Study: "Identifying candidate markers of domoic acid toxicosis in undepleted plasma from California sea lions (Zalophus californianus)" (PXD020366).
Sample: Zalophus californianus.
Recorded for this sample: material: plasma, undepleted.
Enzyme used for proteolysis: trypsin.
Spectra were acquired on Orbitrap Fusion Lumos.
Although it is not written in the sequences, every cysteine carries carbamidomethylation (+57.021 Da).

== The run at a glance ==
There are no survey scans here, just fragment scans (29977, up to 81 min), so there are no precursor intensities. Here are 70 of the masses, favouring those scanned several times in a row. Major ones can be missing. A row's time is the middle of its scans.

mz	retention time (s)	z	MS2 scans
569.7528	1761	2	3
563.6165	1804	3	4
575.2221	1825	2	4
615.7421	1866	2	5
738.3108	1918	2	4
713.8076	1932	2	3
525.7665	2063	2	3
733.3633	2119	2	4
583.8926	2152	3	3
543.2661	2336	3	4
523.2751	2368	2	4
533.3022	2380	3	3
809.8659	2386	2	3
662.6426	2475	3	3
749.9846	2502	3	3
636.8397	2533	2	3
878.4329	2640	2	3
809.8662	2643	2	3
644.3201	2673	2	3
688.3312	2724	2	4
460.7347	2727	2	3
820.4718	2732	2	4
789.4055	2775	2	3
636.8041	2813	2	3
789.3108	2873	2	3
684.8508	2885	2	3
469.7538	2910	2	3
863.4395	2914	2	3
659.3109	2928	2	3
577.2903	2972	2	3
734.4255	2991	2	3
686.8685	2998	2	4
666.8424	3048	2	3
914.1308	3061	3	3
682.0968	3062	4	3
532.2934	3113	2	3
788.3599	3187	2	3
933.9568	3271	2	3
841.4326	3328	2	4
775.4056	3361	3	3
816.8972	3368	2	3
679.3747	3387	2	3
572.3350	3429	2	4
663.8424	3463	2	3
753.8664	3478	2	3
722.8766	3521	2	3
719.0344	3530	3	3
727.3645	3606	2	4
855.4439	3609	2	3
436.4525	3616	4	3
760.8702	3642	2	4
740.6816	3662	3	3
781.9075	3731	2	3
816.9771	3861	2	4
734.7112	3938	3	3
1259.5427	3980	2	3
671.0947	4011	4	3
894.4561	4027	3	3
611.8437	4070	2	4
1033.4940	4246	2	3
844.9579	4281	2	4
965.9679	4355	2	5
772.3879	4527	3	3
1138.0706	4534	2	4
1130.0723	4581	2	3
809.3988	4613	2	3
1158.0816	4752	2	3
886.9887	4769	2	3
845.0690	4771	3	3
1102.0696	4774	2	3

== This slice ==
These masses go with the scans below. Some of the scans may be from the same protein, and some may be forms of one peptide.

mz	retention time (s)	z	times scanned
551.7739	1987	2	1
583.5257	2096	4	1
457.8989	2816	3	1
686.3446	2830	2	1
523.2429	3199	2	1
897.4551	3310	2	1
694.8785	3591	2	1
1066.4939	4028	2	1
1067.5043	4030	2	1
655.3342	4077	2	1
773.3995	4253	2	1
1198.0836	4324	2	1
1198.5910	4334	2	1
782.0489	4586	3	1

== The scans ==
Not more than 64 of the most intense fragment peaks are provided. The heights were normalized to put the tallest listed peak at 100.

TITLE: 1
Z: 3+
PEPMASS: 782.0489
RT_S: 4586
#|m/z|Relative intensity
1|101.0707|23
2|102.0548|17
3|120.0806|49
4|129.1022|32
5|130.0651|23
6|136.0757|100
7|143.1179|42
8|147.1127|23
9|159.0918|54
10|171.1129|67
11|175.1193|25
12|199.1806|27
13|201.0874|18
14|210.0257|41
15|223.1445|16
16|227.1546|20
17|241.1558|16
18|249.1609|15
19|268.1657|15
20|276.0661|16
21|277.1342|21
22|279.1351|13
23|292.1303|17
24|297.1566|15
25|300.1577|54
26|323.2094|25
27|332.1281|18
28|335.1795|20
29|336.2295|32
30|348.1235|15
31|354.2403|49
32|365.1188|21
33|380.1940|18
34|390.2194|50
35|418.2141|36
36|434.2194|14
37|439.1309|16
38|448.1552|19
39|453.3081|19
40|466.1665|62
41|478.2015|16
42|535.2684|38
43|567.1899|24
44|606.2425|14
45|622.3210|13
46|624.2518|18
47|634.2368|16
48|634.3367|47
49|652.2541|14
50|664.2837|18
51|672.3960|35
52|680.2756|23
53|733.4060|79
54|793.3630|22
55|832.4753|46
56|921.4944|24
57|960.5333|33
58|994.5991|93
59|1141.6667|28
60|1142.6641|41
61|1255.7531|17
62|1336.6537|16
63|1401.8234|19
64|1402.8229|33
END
Annotated peaks:
| m/z | ion |
|---|---|
| 175.12 | y(1) |
| 434.22 | y(3) |
| 535.27 | y(4) |
| 634.34 | y(5) |
| 733.41 | y(6) |
| 832.48 | y(7) |
| 960.53 | y(8) |
| 276.07 | b(2) |
| 439.13 | b(3) |
| 567.19 | b(4) |
| 680.28 | b(5) |
| 793.36 | b(6) |
| 101.07 | imm Q |
| 102.05 | imm E |
| 136.08 | imm Y |
Suggested sequence: CDYQILLEEGYQVVVTMQR
Match confidence: 99%
Source protein: Complement C1s subcomponent (C1S, A0A6J2D5Z7)

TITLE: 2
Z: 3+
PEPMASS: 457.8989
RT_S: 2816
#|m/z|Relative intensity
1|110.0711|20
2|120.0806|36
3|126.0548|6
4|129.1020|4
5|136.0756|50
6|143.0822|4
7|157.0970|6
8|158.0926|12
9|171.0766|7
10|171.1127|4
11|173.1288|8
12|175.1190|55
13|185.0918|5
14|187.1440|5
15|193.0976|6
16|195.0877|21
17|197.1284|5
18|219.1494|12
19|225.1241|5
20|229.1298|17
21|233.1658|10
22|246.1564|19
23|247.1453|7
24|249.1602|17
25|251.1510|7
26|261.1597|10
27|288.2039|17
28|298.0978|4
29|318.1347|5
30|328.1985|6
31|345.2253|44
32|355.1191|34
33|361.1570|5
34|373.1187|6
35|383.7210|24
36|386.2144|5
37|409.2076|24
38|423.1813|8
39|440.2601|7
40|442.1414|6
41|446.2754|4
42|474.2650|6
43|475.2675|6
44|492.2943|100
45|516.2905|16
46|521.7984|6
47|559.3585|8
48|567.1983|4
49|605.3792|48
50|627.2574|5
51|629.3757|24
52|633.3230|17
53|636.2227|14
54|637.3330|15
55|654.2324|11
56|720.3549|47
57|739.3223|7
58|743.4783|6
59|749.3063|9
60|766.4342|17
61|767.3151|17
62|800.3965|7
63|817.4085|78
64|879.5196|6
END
Annotated peaks:
| m/z | ion |
|---|---|
| 175.12 | y(1) |
| 246.16 | y(2) |
| 345.23 | y(3) |
| 492.29 | y(4) |
| 605.38 | y(5) |
| 195.09 | b(2) |
| 355.12 | b(3) |
| 567.20 | b(5) |
| 654.23 | b(6) |
| 767.32 | b(7) |
| 158.09 | y(1)-17 |
| 229.13 | y(2)-17 |
| 328.20 | y(3)-17 |
| 475.27 | y(4)-17 |
| 636.22 | b(6)-18 |
| 749.31 | b(7)-18 |
| 739.32 | a(7) |
| 171.11 | int(VA) |
| 219.15 | int(FV-28) |
| 233.17 | int(LF-28) |
| 247.15 | int(FV) |
| 261.16 | int(LF) |
| 298.10 | int(HC) |
| 373.12 | int(CPD) |
| 110.07 | imm H |
| 120.08 | imm F |
Suggested sequence: GHCPDSLLFVAR
Match confidence: 99%
Source protein: Complement C1s subcomponent (C1S, A0A6J2D5Z7)

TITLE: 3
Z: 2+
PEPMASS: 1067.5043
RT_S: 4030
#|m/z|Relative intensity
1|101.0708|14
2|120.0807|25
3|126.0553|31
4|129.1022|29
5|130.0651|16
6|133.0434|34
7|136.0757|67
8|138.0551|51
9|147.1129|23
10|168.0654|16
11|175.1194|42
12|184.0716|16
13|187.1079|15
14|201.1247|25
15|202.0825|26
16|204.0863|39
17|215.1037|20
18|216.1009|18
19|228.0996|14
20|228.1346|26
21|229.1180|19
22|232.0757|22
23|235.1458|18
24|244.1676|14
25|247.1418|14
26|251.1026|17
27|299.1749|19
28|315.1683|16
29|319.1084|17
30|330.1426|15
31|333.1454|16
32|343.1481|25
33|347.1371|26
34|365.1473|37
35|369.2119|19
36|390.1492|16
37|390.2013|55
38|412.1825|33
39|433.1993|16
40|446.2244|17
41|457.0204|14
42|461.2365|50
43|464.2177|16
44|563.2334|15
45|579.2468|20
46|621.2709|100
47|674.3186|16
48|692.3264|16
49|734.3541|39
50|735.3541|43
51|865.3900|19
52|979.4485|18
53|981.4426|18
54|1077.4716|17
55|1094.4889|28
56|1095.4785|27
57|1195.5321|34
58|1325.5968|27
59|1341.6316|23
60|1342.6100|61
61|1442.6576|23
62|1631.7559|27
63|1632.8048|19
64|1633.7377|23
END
Annotated peaks:
| m/z | ion |
|---|---|
| 147.11 | y(1) |
| 390.20 | y(4) |
| 461.24 | y(5) |
| 621.27 | y(6) |
| 734.35 | y(7) |
| 865.39 | y(8) |
| 979.45 | y(9) |
| 215.10 | b(2) |
| 692.33 | b(6) |
| 129.10 | y(1)-18 |
| 315.17 | y(3)-18 |
| 674.32 | b(6)-18 |
| 187.11 | a(2) |
| 330.14 | int(TNN) |
| 347.14 | int(NSY-18) |
| 365.15 | int(NSY) |
| 464.22 | int(NSYV) |
| 120.08 | imm F |
| 133.04 | imm C(cam) |
| 136.08 | imm Y |
| 735.35 | y(7) 13C |
Suggested sequence: VDINSYVFTNNMICAGGEK selected as M+2
Match confidence: 65%
Alternatives: VDINSYVFTN(deam)NMICAGGEK selected as M+1, 20%
Source protein: Complement C1s subcomponent (C1S, A0A6J2D5Z7)

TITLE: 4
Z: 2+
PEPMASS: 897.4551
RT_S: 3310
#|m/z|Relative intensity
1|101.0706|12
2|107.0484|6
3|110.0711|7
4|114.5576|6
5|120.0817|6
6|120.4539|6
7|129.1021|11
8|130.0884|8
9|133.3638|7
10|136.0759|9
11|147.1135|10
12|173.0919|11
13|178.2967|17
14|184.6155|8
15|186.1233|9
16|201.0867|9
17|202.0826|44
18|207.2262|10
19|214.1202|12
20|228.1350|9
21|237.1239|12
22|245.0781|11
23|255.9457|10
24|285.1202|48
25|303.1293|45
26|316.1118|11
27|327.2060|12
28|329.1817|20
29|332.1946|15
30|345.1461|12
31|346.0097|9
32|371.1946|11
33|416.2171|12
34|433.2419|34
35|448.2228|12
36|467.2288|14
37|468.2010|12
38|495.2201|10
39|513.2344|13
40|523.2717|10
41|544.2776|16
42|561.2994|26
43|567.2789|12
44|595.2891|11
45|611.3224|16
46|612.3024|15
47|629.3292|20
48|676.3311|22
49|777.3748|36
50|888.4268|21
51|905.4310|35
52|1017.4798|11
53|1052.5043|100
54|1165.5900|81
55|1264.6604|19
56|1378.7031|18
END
Annotated peaks:
| m/z | ion |
|---|---|
| 147.11 | y(1) |
| 332.19 | y(3) |
| 433.24 | y(4) |
| 561.30 | y(5) |
| 676.33 | y(6) |
| 777.37 | y(7) |
| 905.43 | y(8) |
| 1052.50 | y(9) |
| 1165.59 | y(10) |
| 1264.66 | y(11) |
| 1378.70 | y(12) |
| 202.08 | b(2) |
| 303.13 | b(3) |
| 416.22 | b(4) |
| 629.33 | b(6) |
| 129.10 | y(1)-18 |
| 130.09 | y(1)-17 |
| 544.28 | y(5)-17 |
| 285.12 | b(3)-18 |
| 513.23 | b(5)-17 |
| 611.32 | b(6)-18 |
| 612.30 | b(6)-17 |
| 186.12 | int(NV-28) |
| 214.12 | int(NV) |
| 228.14 | int(LN) |
| 327.21 | int(LNV) |
| 329.18 | int(NTL) |
| 101.07 | imm Q |
| 120.08 | imm F |
Suggested sequence: SNTLNVIFQTDQTGQK
Match confidence: 99%
Source protein: Complement C1s subcomponent (C1S, A0A6J2D5Z7)

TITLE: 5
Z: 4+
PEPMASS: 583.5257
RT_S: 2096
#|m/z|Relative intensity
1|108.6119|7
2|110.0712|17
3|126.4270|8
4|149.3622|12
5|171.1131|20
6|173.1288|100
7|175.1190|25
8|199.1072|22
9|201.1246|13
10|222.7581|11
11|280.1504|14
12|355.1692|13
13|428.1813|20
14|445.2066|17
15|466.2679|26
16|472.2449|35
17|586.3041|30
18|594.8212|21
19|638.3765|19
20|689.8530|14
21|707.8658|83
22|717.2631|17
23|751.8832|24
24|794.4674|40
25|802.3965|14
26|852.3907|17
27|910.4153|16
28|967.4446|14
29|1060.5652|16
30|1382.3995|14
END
Annotated peaks:
| m/z | ion |
|---|---|
| 175.12 | y(1) |
| 638.38 | y(5) |
| 794.47 | y(7) |
| 466.27 | y(8)^2 |
| 1060.57 | y(9) |
| 594.82 | y(10)^2 |
| 707.87 | y(12)^2 |
| 472.24 | y(12)^3 |
| 852.39 | y(14)^2 |
| 201.12 | b(2) |
| 586.30 | y(10)-17^2 |
| 173.13 | a(2) |
| 171.11 | int(PT-28) |
| 199.11 | int(PT) |
| 428.18 | int(PTND) |
| 110.07 | imm H |
Suggested sequence: SLPTNDCEPEQEHGVHNIVR
Match confidence: 90%
Source protein: LOW QUALITY PROTEIN: apolipoprotein F (APOF, A0A6J2D3A5)

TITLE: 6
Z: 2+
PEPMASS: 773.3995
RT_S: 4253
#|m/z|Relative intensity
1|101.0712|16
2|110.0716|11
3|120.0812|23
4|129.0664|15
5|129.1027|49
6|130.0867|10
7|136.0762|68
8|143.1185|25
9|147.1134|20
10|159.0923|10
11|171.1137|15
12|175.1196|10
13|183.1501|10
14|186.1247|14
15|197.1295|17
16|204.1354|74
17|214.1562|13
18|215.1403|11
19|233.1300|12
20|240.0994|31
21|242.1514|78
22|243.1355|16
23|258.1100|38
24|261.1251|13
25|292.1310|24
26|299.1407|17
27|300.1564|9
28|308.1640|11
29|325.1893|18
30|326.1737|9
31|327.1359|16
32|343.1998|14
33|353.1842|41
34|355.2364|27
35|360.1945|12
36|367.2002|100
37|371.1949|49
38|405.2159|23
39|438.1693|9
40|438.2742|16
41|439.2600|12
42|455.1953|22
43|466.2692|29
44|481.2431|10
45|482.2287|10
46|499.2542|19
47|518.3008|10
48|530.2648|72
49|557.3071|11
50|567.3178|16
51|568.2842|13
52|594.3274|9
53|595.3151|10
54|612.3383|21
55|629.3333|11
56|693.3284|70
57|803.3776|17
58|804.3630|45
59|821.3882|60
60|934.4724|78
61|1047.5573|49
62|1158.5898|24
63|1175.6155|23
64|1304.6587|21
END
Annotated peaks:
| m/z | ion |
|---|---|
| 147.11 | y(1) |
| 204.14 | y(2) |
| 367.20 | y(3) |
| 530.26 | y(4) |
| 693.33 | y(5) |
| 821.39 | y(6) |
| 934.47 | y(7) |
| 1047.56 | y(8) |
| 1175.62 | y(9) |
| 1304.66 | y(10) |
| 129.07 | b(2) |
| 242.15 | b(3) |
| 371.19 | b(4) |
| 499.25 | b(5) |
| 612.34 | b(6) |
| 129.10 | y(1)-18 |
| 130.09 | y(1)-17 |
| 186.12 | y(2)-18 |
| 804.36 | y(6)-17 |
| 1158.59 | y(9)-17 |
| 353.18 | b(4)-18 |
| 481.24 | b(5)-18 |
| 482.23 | b(5)-17 |
| 594.33 | b(6)-18 |
| 595.32 | b(6)-17 |
| 101.07 | a(2) |
| 214.16 | a(3) |
| 343.20 | a(4) |
| 143.12 | int(GI-28) |
| 171.11 | int(GI) |
| 215.14 | int(IE-28) |
| 240.10 | int(EQ-18) |
| 243.14 | int(IE) |
| 258.11 | int(EQ) |
| 292.13 | int(QY) |
| 299.14 | int(YY-28) |
| 300.16 | int(GIE) |
| 327.14 | int(YY) |
| 355.24 | int(QLI) |
| 405.22 | int(IQY) |
| 455.20 | int(QYY) |
| 518.30 | int(LIQY) |
| 568.28 | int(IQYY) |
| 136.08 | imm Y |
Suggested sequence: AGIEQLIQYYYGK
Match confidence: 99%
Source protein: LOW QUALITY PROTEIN: apolipoprotein F (APOF, A0A6J2D3A5)

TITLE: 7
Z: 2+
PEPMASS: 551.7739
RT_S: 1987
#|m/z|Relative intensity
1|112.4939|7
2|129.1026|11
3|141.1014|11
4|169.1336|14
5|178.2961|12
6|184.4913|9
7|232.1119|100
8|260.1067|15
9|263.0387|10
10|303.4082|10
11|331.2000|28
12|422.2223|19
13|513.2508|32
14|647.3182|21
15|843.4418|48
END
Annotated peaks:
| m/z | ion |
|---|---|
| 331.20 | y(3) |
| 647.32 | y(6) |
| 843.44 | y(8) |
| 422.22 | y(8)^2 |
| 260.11 | b(2) |
| 129.10 | y(1)-18 |
| 232.11 | a(2) |
| 513.25 | int(PVCGV) |
Suggested sequence: CVPVCGVPSK
Match confidence: 75%
Source protein: Complement C1s subcomponent (C1S, A0A6J2D5Z7), if the peptide is right

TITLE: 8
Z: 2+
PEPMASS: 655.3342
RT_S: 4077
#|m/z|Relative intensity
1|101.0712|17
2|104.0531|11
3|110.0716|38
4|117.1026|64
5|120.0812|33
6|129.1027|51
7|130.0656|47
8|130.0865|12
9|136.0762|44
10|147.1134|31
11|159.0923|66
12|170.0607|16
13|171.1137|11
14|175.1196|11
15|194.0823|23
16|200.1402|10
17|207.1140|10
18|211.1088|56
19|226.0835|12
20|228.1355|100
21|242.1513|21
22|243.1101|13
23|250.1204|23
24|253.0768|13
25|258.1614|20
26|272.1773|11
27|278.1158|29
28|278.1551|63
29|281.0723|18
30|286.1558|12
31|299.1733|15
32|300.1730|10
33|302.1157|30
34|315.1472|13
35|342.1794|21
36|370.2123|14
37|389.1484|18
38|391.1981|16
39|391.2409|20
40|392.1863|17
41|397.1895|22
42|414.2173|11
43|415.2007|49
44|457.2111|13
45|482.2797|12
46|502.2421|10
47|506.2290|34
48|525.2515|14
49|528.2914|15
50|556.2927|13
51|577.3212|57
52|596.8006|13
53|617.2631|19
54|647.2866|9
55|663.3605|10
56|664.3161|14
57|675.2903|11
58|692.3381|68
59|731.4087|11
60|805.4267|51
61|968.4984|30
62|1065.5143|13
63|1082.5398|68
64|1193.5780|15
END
Annotated peaks:
| m/z | ion |
|---|---|
| 147.11 | y(1) |
| 278.16 | y(2) |
| 391.24 | y(3) |
| 577.32 | y(4) |
| 805.43 | y(6) |
| 968.50 | y(7) |
| 1082.54 | y(8) |
| 228.14 | b(2) |
| 342.18 | b(3) |
| 129.10 | y(1)-18 |
| 130.09 | y(1)-17 |
| 1065.51 | y(8)-17 |
| 1193.58 | y(9)-17 |
| 596.80 | y(9)-18^2 |
| 211.11 | b(2)-17 |
| 200.14 | a(2) |
| 243.11 | int(QN) |
| 250.12 | int(NY-28) |
| 272.18 | int(WI-28) |
| 278.12 | int(NY) |
| 300.17 | int(WI) |
| 302.12 | int(DW) |
| 391.20 | int(NYI) |
| 392.19 | int(YID) |
| 415.20 | int(IDW) |
| 506.23 | int(NYID) |
| 101.07 | imm Q |
| 104.05 | imm M |
| 136.08 | imm Y |
| 159.09 | imm W |
Suggested sequence: VQNYIDWIMK
Match confidence: 99%
Source protein: Complement C1s subcomponent (C1S, A0A6J2D5Z7)

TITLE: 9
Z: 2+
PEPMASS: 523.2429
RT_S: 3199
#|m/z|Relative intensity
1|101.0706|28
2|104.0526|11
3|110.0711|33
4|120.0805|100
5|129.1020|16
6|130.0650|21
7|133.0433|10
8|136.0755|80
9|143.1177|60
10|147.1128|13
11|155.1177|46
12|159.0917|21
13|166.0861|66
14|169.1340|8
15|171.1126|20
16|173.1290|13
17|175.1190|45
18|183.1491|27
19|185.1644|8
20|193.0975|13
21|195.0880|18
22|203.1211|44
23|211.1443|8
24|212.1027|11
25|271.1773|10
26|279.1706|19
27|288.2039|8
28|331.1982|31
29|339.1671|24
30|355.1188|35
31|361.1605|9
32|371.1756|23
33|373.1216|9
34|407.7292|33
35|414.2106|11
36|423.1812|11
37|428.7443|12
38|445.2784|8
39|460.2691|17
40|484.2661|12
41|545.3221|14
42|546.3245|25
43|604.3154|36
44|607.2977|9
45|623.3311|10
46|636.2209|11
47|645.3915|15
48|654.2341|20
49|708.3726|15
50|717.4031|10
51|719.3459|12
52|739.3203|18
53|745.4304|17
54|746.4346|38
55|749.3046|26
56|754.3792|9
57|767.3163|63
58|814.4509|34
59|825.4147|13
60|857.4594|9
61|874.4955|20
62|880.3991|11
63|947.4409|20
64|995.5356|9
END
Against scan 2, the neutral mass is about 326.20 Da lighter. Recurring here: scan 2's b(2), b(3), b(6) and b(7). Shifted by that mass: that scan's y(4) to 166.09 (y(1) here), y(5) to 279.17 (y(2) here).
Annotated peaks:
| m/z | ion |
|---|---|
| 166.09 | y(1) |
| 279.17 | y(2) |
| 195.09 | b(2) |
| 355.12 | b(3) |
| 654.23 | b(6) |
| 767.32 | b(7) |
| 880.40 | b(8) |
| 636.22 | b(6)-18 |
| 749.30 | b(7)-18 |
| 739.32 | a(7) |
| 110.07 | imm H |
| 120.08 | imm F |
| 133.04 | imm C(cam) |
Suggested sequence: GHCPDSLLF
Match confidence: 99%
Source protein: Complement C1s subcomponent (C1S, A0A6J2D5Z7)

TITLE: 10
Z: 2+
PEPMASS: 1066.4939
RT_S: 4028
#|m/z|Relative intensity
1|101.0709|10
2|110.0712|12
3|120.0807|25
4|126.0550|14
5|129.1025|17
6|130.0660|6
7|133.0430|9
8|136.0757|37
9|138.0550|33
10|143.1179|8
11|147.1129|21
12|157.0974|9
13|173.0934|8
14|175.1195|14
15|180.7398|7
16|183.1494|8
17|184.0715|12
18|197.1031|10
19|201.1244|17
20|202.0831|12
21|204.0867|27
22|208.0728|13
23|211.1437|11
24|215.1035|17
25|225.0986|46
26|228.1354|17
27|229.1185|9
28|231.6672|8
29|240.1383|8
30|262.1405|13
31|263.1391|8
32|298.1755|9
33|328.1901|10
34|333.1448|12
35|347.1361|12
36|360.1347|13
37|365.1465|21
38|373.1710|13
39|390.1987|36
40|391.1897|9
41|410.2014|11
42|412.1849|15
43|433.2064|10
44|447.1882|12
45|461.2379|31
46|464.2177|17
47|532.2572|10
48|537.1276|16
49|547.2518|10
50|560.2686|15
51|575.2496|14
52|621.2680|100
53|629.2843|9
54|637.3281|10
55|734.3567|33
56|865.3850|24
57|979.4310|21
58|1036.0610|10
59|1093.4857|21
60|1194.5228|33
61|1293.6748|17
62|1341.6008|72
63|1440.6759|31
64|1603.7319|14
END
Annotated peaks:
| m/z | ion |
|---|---|
| 147.11 | y(1) |
| 390.20 | y(4) |
| 461.24 | y(5) |
| 621.27 | y(6) |
| 734.36 | y(7) |
| 865.39 | y(8) |
| 979.43 | y(9) |
| 1093.49 | y(10) |
| 547.25 | y(10)^2 |
| 1194.52 | y(11) |
| 1341.60 | y(12) |
| 1440.68 | y(13) |
| 1603.73 | y(14) |
| 215.10 | b(2) |
| 328.19 | b(3) |
| 129.10 | y(1)-18 |
| 373.17 | y(4)-17 |
| 184.07 | int(NS-18) |
| 201.12 | int(DI-28) |
| 202.08 | int(NS) |
| 228.14 | int(IN) |
| 229.12 | int(DI) |
| 263.14 | int(YV) |
| 347.14 | int(NSY-18) |
| 360.13 | int(NNM) |
| 365.15 | int(NSY) |
| 464.22 | int(NSYV) |
| 120.08 | imm F |
| 133.04 | imm C(cam) |
| 136.08 | imm Y |
Suggested sequence: VDINSYVFTNNMICAGGEK
Match confidence: 99%
Source protein: Complement C1s subcomponent (C1S, A0A6J2D5Z7)

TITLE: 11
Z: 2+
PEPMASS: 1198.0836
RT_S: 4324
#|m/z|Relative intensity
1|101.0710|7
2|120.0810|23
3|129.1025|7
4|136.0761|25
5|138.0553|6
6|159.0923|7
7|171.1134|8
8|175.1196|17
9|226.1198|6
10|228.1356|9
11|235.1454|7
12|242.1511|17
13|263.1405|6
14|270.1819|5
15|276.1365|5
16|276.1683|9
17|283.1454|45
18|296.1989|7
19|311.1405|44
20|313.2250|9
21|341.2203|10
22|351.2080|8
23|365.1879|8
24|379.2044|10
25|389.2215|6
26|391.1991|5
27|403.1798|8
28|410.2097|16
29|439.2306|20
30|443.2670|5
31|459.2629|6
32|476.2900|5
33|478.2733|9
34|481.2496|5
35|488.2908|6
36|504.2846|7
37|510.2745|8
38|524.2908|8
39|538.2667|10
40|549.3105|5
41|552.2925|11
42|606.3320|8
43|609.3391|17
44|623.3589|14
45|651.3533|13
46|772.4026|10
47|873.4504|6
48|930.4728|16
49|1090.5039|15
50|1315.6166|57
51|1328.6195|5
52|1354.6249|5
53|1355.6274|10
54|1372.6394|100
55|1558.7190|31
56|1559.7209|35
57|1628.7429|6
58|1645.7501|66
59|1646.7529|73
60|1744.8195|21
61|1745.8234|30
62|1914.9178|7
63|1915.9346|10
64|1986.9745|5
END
Annotated peaks:
| m/z | ion |
|---|---|
| 175.12 | y(1) |
| 276.17 | y(2) |
| 439.23 | y(3) |
| 609.34 | y(5) |
| 772.40 | y(6) |
| 873.45 | y(7) |
| 930.47 | y(8) |
| 1090.50 | y(9) |
| 1315.62 | y(11) |
| 1372.64 | y(12) |
| 1558.72 | y(13) |
| 1645.75 | y(14) |
| 1744.82 | y(15) |
| 1914.92 | y(17) |
| 311.14 | b(2) |
| 410.21 | b(3) |
| 481.25 | b(4) |
| 538.27 | b(5) |
| 651.35 | b(6) |
| 1354.62 | y(12)-18 |
| 283.15 | a(2) |
| 510.27 | a(5) |
| 623.36 | a(6) |
| 171.11 | int(VA) |
| 226.12 | int(PQ) |
| 228.14 | int(VAG) |
| 235.15 | int(YV-28) |
| 242.15 | int(AGL) |
| 263.14 | int(YV) |
| 270.18 | int(GLV) |
| 341.22 | int(VAGL) |
| 391.20 | int(YVAG) |
| 101.07 | imm Q |
| 120.08 | imm F |
| 136.08 | imm Y |
| 159.09 | imm W |
| 1559.72 | y(13) 13C |
| 1646.75 | y(14) 13C |
| 1745.82 | y(15) 13C |
| 1915.93 | y(17) 13C |
Suggested sequence: FYVAGLVSWGPQCGTYGIYTR
Match confidence: 99%
Source protein: Complement C1s subcomponent (C1S, A0A6J2D5Z7)

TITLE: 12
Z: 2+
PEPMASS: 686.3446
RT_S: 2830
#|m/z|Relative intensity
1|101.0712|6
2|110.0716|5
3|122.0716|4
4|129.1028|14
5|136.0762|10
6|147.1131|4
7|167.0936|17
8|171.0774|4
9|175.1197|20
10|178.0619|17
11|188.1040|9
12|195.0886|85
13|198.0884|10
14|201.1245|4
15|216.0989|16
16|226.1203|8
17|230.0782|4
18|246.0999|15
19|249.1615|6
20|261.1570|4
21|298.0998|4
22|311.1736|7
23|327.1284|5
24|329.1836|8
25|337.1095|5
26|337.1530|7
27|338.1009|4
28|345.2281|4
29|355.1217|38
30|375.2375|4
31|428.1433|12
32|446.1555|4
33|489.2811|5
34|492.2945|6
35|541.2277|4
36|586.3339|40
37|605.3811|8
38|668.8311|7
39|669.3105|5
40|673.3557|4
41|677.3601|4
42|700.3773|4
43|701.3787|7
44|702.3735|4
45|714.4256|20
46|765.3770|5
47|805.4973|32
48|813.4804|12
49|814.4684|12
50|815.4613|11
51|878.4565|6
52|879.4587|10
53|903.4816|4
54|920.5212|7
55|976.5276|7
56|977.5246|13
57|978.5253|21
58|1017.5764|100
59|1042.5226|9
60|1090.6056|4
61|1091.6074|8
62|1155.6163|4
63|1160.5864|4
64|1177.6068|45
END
Same neutral mass as scan 2, in a different charge state and at about the same time. The peaks in common include scan 2's b(2), b(3), y(1), y(3), y(4) and y(5).
Annotated peaks:
| m/z | ion |
|---|---|
| 175.12 | y(1) |
| 345.23 | y(3) |
| 492.29 | y(4) |
| 605.38 | y(5) |
| 805.50 | y(7) |
| 920.52 | y(8) |
| 1017.58 | y(9) |
| 1177.61 | y(10) |
| 195.09 | b(2) |
| 355.12 | b(3) |
| 1160.59 | y(10)-17 |
| 337.11 | b(3)-18 |
| 167.09 | a(2) |
| 327.13 | a(3) |
| 201.12 | int(SL) |
| 298.10 | int(HC) |
| 673.36 | int(PDSLLF) |
| 110.07 | imm H |
Suggested sequence: GHCPDSLLFVAR
Match confidence: 99%
Source protein: Complement C1s subcomponent (C1S, A0A6J2D5Z7)

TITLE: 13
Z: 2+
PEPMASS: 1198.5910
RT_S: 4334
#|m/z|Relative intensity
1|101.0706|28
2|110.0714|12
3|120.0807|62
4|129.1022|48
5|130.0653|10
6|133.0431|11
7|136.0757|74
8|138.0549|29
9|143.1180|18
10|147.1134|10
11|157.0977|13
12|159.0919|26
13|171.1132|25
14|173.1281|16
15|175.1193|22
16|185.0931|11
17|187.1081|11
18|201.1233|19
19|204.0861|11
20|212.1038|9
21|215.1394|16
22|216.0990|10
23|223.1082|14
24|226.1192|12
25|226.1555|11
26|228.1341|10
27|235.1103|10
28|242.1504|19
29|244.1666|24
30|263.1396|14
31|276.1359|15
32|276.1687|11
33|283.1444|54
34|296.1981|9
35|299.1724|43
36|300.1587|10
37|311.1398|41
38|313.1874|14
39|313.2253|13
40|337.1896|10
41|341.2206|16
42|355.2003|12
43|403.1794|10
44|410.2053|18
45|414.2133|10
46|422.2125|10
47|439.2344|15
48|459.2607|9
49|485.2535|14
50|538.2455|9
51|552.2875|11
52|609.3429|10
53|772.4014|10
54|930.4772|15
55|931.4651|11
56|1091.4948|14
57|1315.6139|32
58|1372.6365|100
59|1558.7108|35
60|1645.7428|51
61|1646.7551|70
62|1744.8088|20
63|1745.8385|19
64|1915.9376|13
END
Annotated peaks:
| m/z | ion |
|---|---|
| 175.12 | y(1) |
| 276.17 | y(2) |
| 439.23 | y(3) |
| 609.34 | y(5) |
| 772.40 | y(6) |
| 930.48 | y(8) |
| 1315.61 | y(11) |
| 1372.64 | y(12) |
| 1558.71 | y(13) |
| 1645.74 | y(14) |
| 1744.81 | y(15) |
| 311.14 | b(2) |
| 410.21 | b(3) |
| 283.14 | a(2) |
| 143.12 | int(VA-28) |
| 171.11 | int(VA) |
| 187.11 | int(VS) |
| 226.12 | int(PQ) |
| 228.13 | int(VAG) |
| 242.15 | int(AGL) |
| 263.14 | int(YV) |
| 341.22 | int(VAGL) |
| 101.07 | imm Q |
| 120.08 | imm F |
| 133.04 | imm C(cam) |
| 136.08 | imm Y |
| 159.09 | imm W |
| 1646.76 | y(14) 13C |
Suggested sequence: FYVAGLVSWGPQCGTYGIYTR selected as M+1
Match confidence: 90%
Source protein: Complement C1s subcomponent (C1S, A0A6J2D5Z7)

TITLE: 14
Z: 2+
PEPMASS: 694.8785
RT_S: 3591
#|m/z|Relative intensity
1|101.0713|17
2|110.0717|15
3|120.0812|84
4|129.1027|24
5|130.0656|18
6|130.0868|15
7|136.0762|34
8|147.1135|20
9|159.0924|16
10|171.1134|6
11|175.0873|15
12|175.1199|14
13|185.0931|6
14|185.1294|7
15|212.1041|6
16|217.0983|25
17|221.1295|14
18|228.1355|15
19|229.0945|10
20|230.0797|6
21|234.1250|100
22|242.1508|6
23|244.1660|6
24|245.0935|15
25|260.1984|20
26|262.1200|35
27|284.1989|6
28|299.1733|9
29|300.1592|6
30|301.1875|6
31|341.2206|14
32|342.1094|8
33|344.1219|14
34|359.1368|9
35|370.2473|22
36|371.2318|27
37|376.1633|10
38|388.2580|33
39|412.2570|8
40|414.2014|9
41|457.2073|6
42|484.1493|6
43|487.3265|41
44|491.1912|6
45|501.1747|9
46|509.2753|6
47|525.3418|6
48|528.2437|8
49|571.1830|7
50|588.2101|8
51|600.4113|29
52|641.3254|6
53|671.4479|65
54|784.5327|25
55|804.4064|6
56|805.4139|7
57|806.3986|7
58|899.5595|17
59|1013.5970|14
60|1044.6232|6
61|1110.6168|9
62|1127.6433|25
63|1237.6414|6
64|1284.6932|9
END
Annotated peaks:
| m/z | ion |
|---|---|
| 147.11 | y(1) |
| 260.20 | y(2) |
| 388.26 | y(3) |
| 487.33 | y(4) |
| 600.41 | y(5) |
| 671.45 | y(6) |
| 784.53 | y(7) |
| 899.56 | y(8) |
| 1013.60 | y(9) |
| 1127.64 | y(10) |
| 262.12 | b(2) |
| 376.16 | b(3) |
| 129.10 | y(1)-18 |
| 130.09 | y(1)-17 |
| 370.25 | y(3)-18 |
| 371.23 | y(3)-17 |
| 1110.62 | y(10)-17 |
| 245.09 | b(2)-17 |
| 359.14 | b(3)-17 |
| 588.21 | b(5)-17 |
| 234.13 | a(2) |
| 185.13 | int(IA) |
| 228.14 | int(VQ) |
| 229.09 | int(NN) |
| 230.08 | int(ND) |
| 242.15 | int(QL) |
| 284.20 | int(ALV) |
| 300.16 | int(DIA) |
| 341.22 | int(LVQ) |
| 344.12 | int(NND) |
| 412.26 | int(ALVQ) |
| 414.20 | int(NDIA) |
| 457.21 | int(NNDI) |
| 491.19 | int(FNND) |
| 101.07 | imm Q |
| 120.08 | imm F |
Suggested sequence: NFNNDIALVQLK
Match confidence: 99%
Source protein: Complement C1s subcomponent (C1S, A0A6J2D5Z7)

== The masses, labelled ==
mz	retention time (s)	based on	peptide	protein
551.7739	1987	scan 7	CVPVCGVPSK (uncertain)	C1S, if the peptide is right
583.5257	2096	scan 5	SLPTNDCEPEQEHGVHNIVR	APOF
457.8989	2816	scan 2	GHCPDSLLFVAR	C1S
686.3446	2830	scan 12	GHCPDSLLFVAR	C1S
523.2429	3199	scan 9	GHCPDSLLF	C1S
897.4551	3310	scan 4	SNTLNVIFQTDQTGQK	C1S
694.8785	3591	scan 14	NFNNDIALVQLK	C1S
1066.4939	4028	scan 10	VDINSYVFTNNMICAGGEK	C1S
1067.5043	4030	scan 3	VDINSYVFTNNMICAGGEK selected as M+2 (uncertain)	C1S
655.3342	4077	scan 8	VQNYIDWIMK	C1S
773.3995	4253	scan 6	AGIEQLIQYYYGK	APOF
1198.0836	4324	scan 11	FYVAGLVSWGPQCGTYGIYTR	C1S
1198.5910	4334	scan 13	FYVAGLVSWGPQCGTYGIYTR selected as M+1	C1S
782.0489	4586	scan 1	CDYQILLEEGYQVVVTMQR	C1S

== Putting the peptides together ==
- Scans 1, 2, 3, 4, 8, 9, 10, 11, 12, 13 and 14: 8 peptides of Complement C1s subcomponent (C1S, A0A6J2D5Z7). These scans cover residues 208-226, 238-249, 271-286, 531-542, 611-629 and 654-684 of its 695 residues. Scan 7 may belong here too.
- Scans 5 and 6: 2 peptides of LOW QUALITY PROTEIN: apolipoprotein F (APOF, A0A6J2D3A5). These scans cover residues 150-169 and 236-248 of its 281 residues.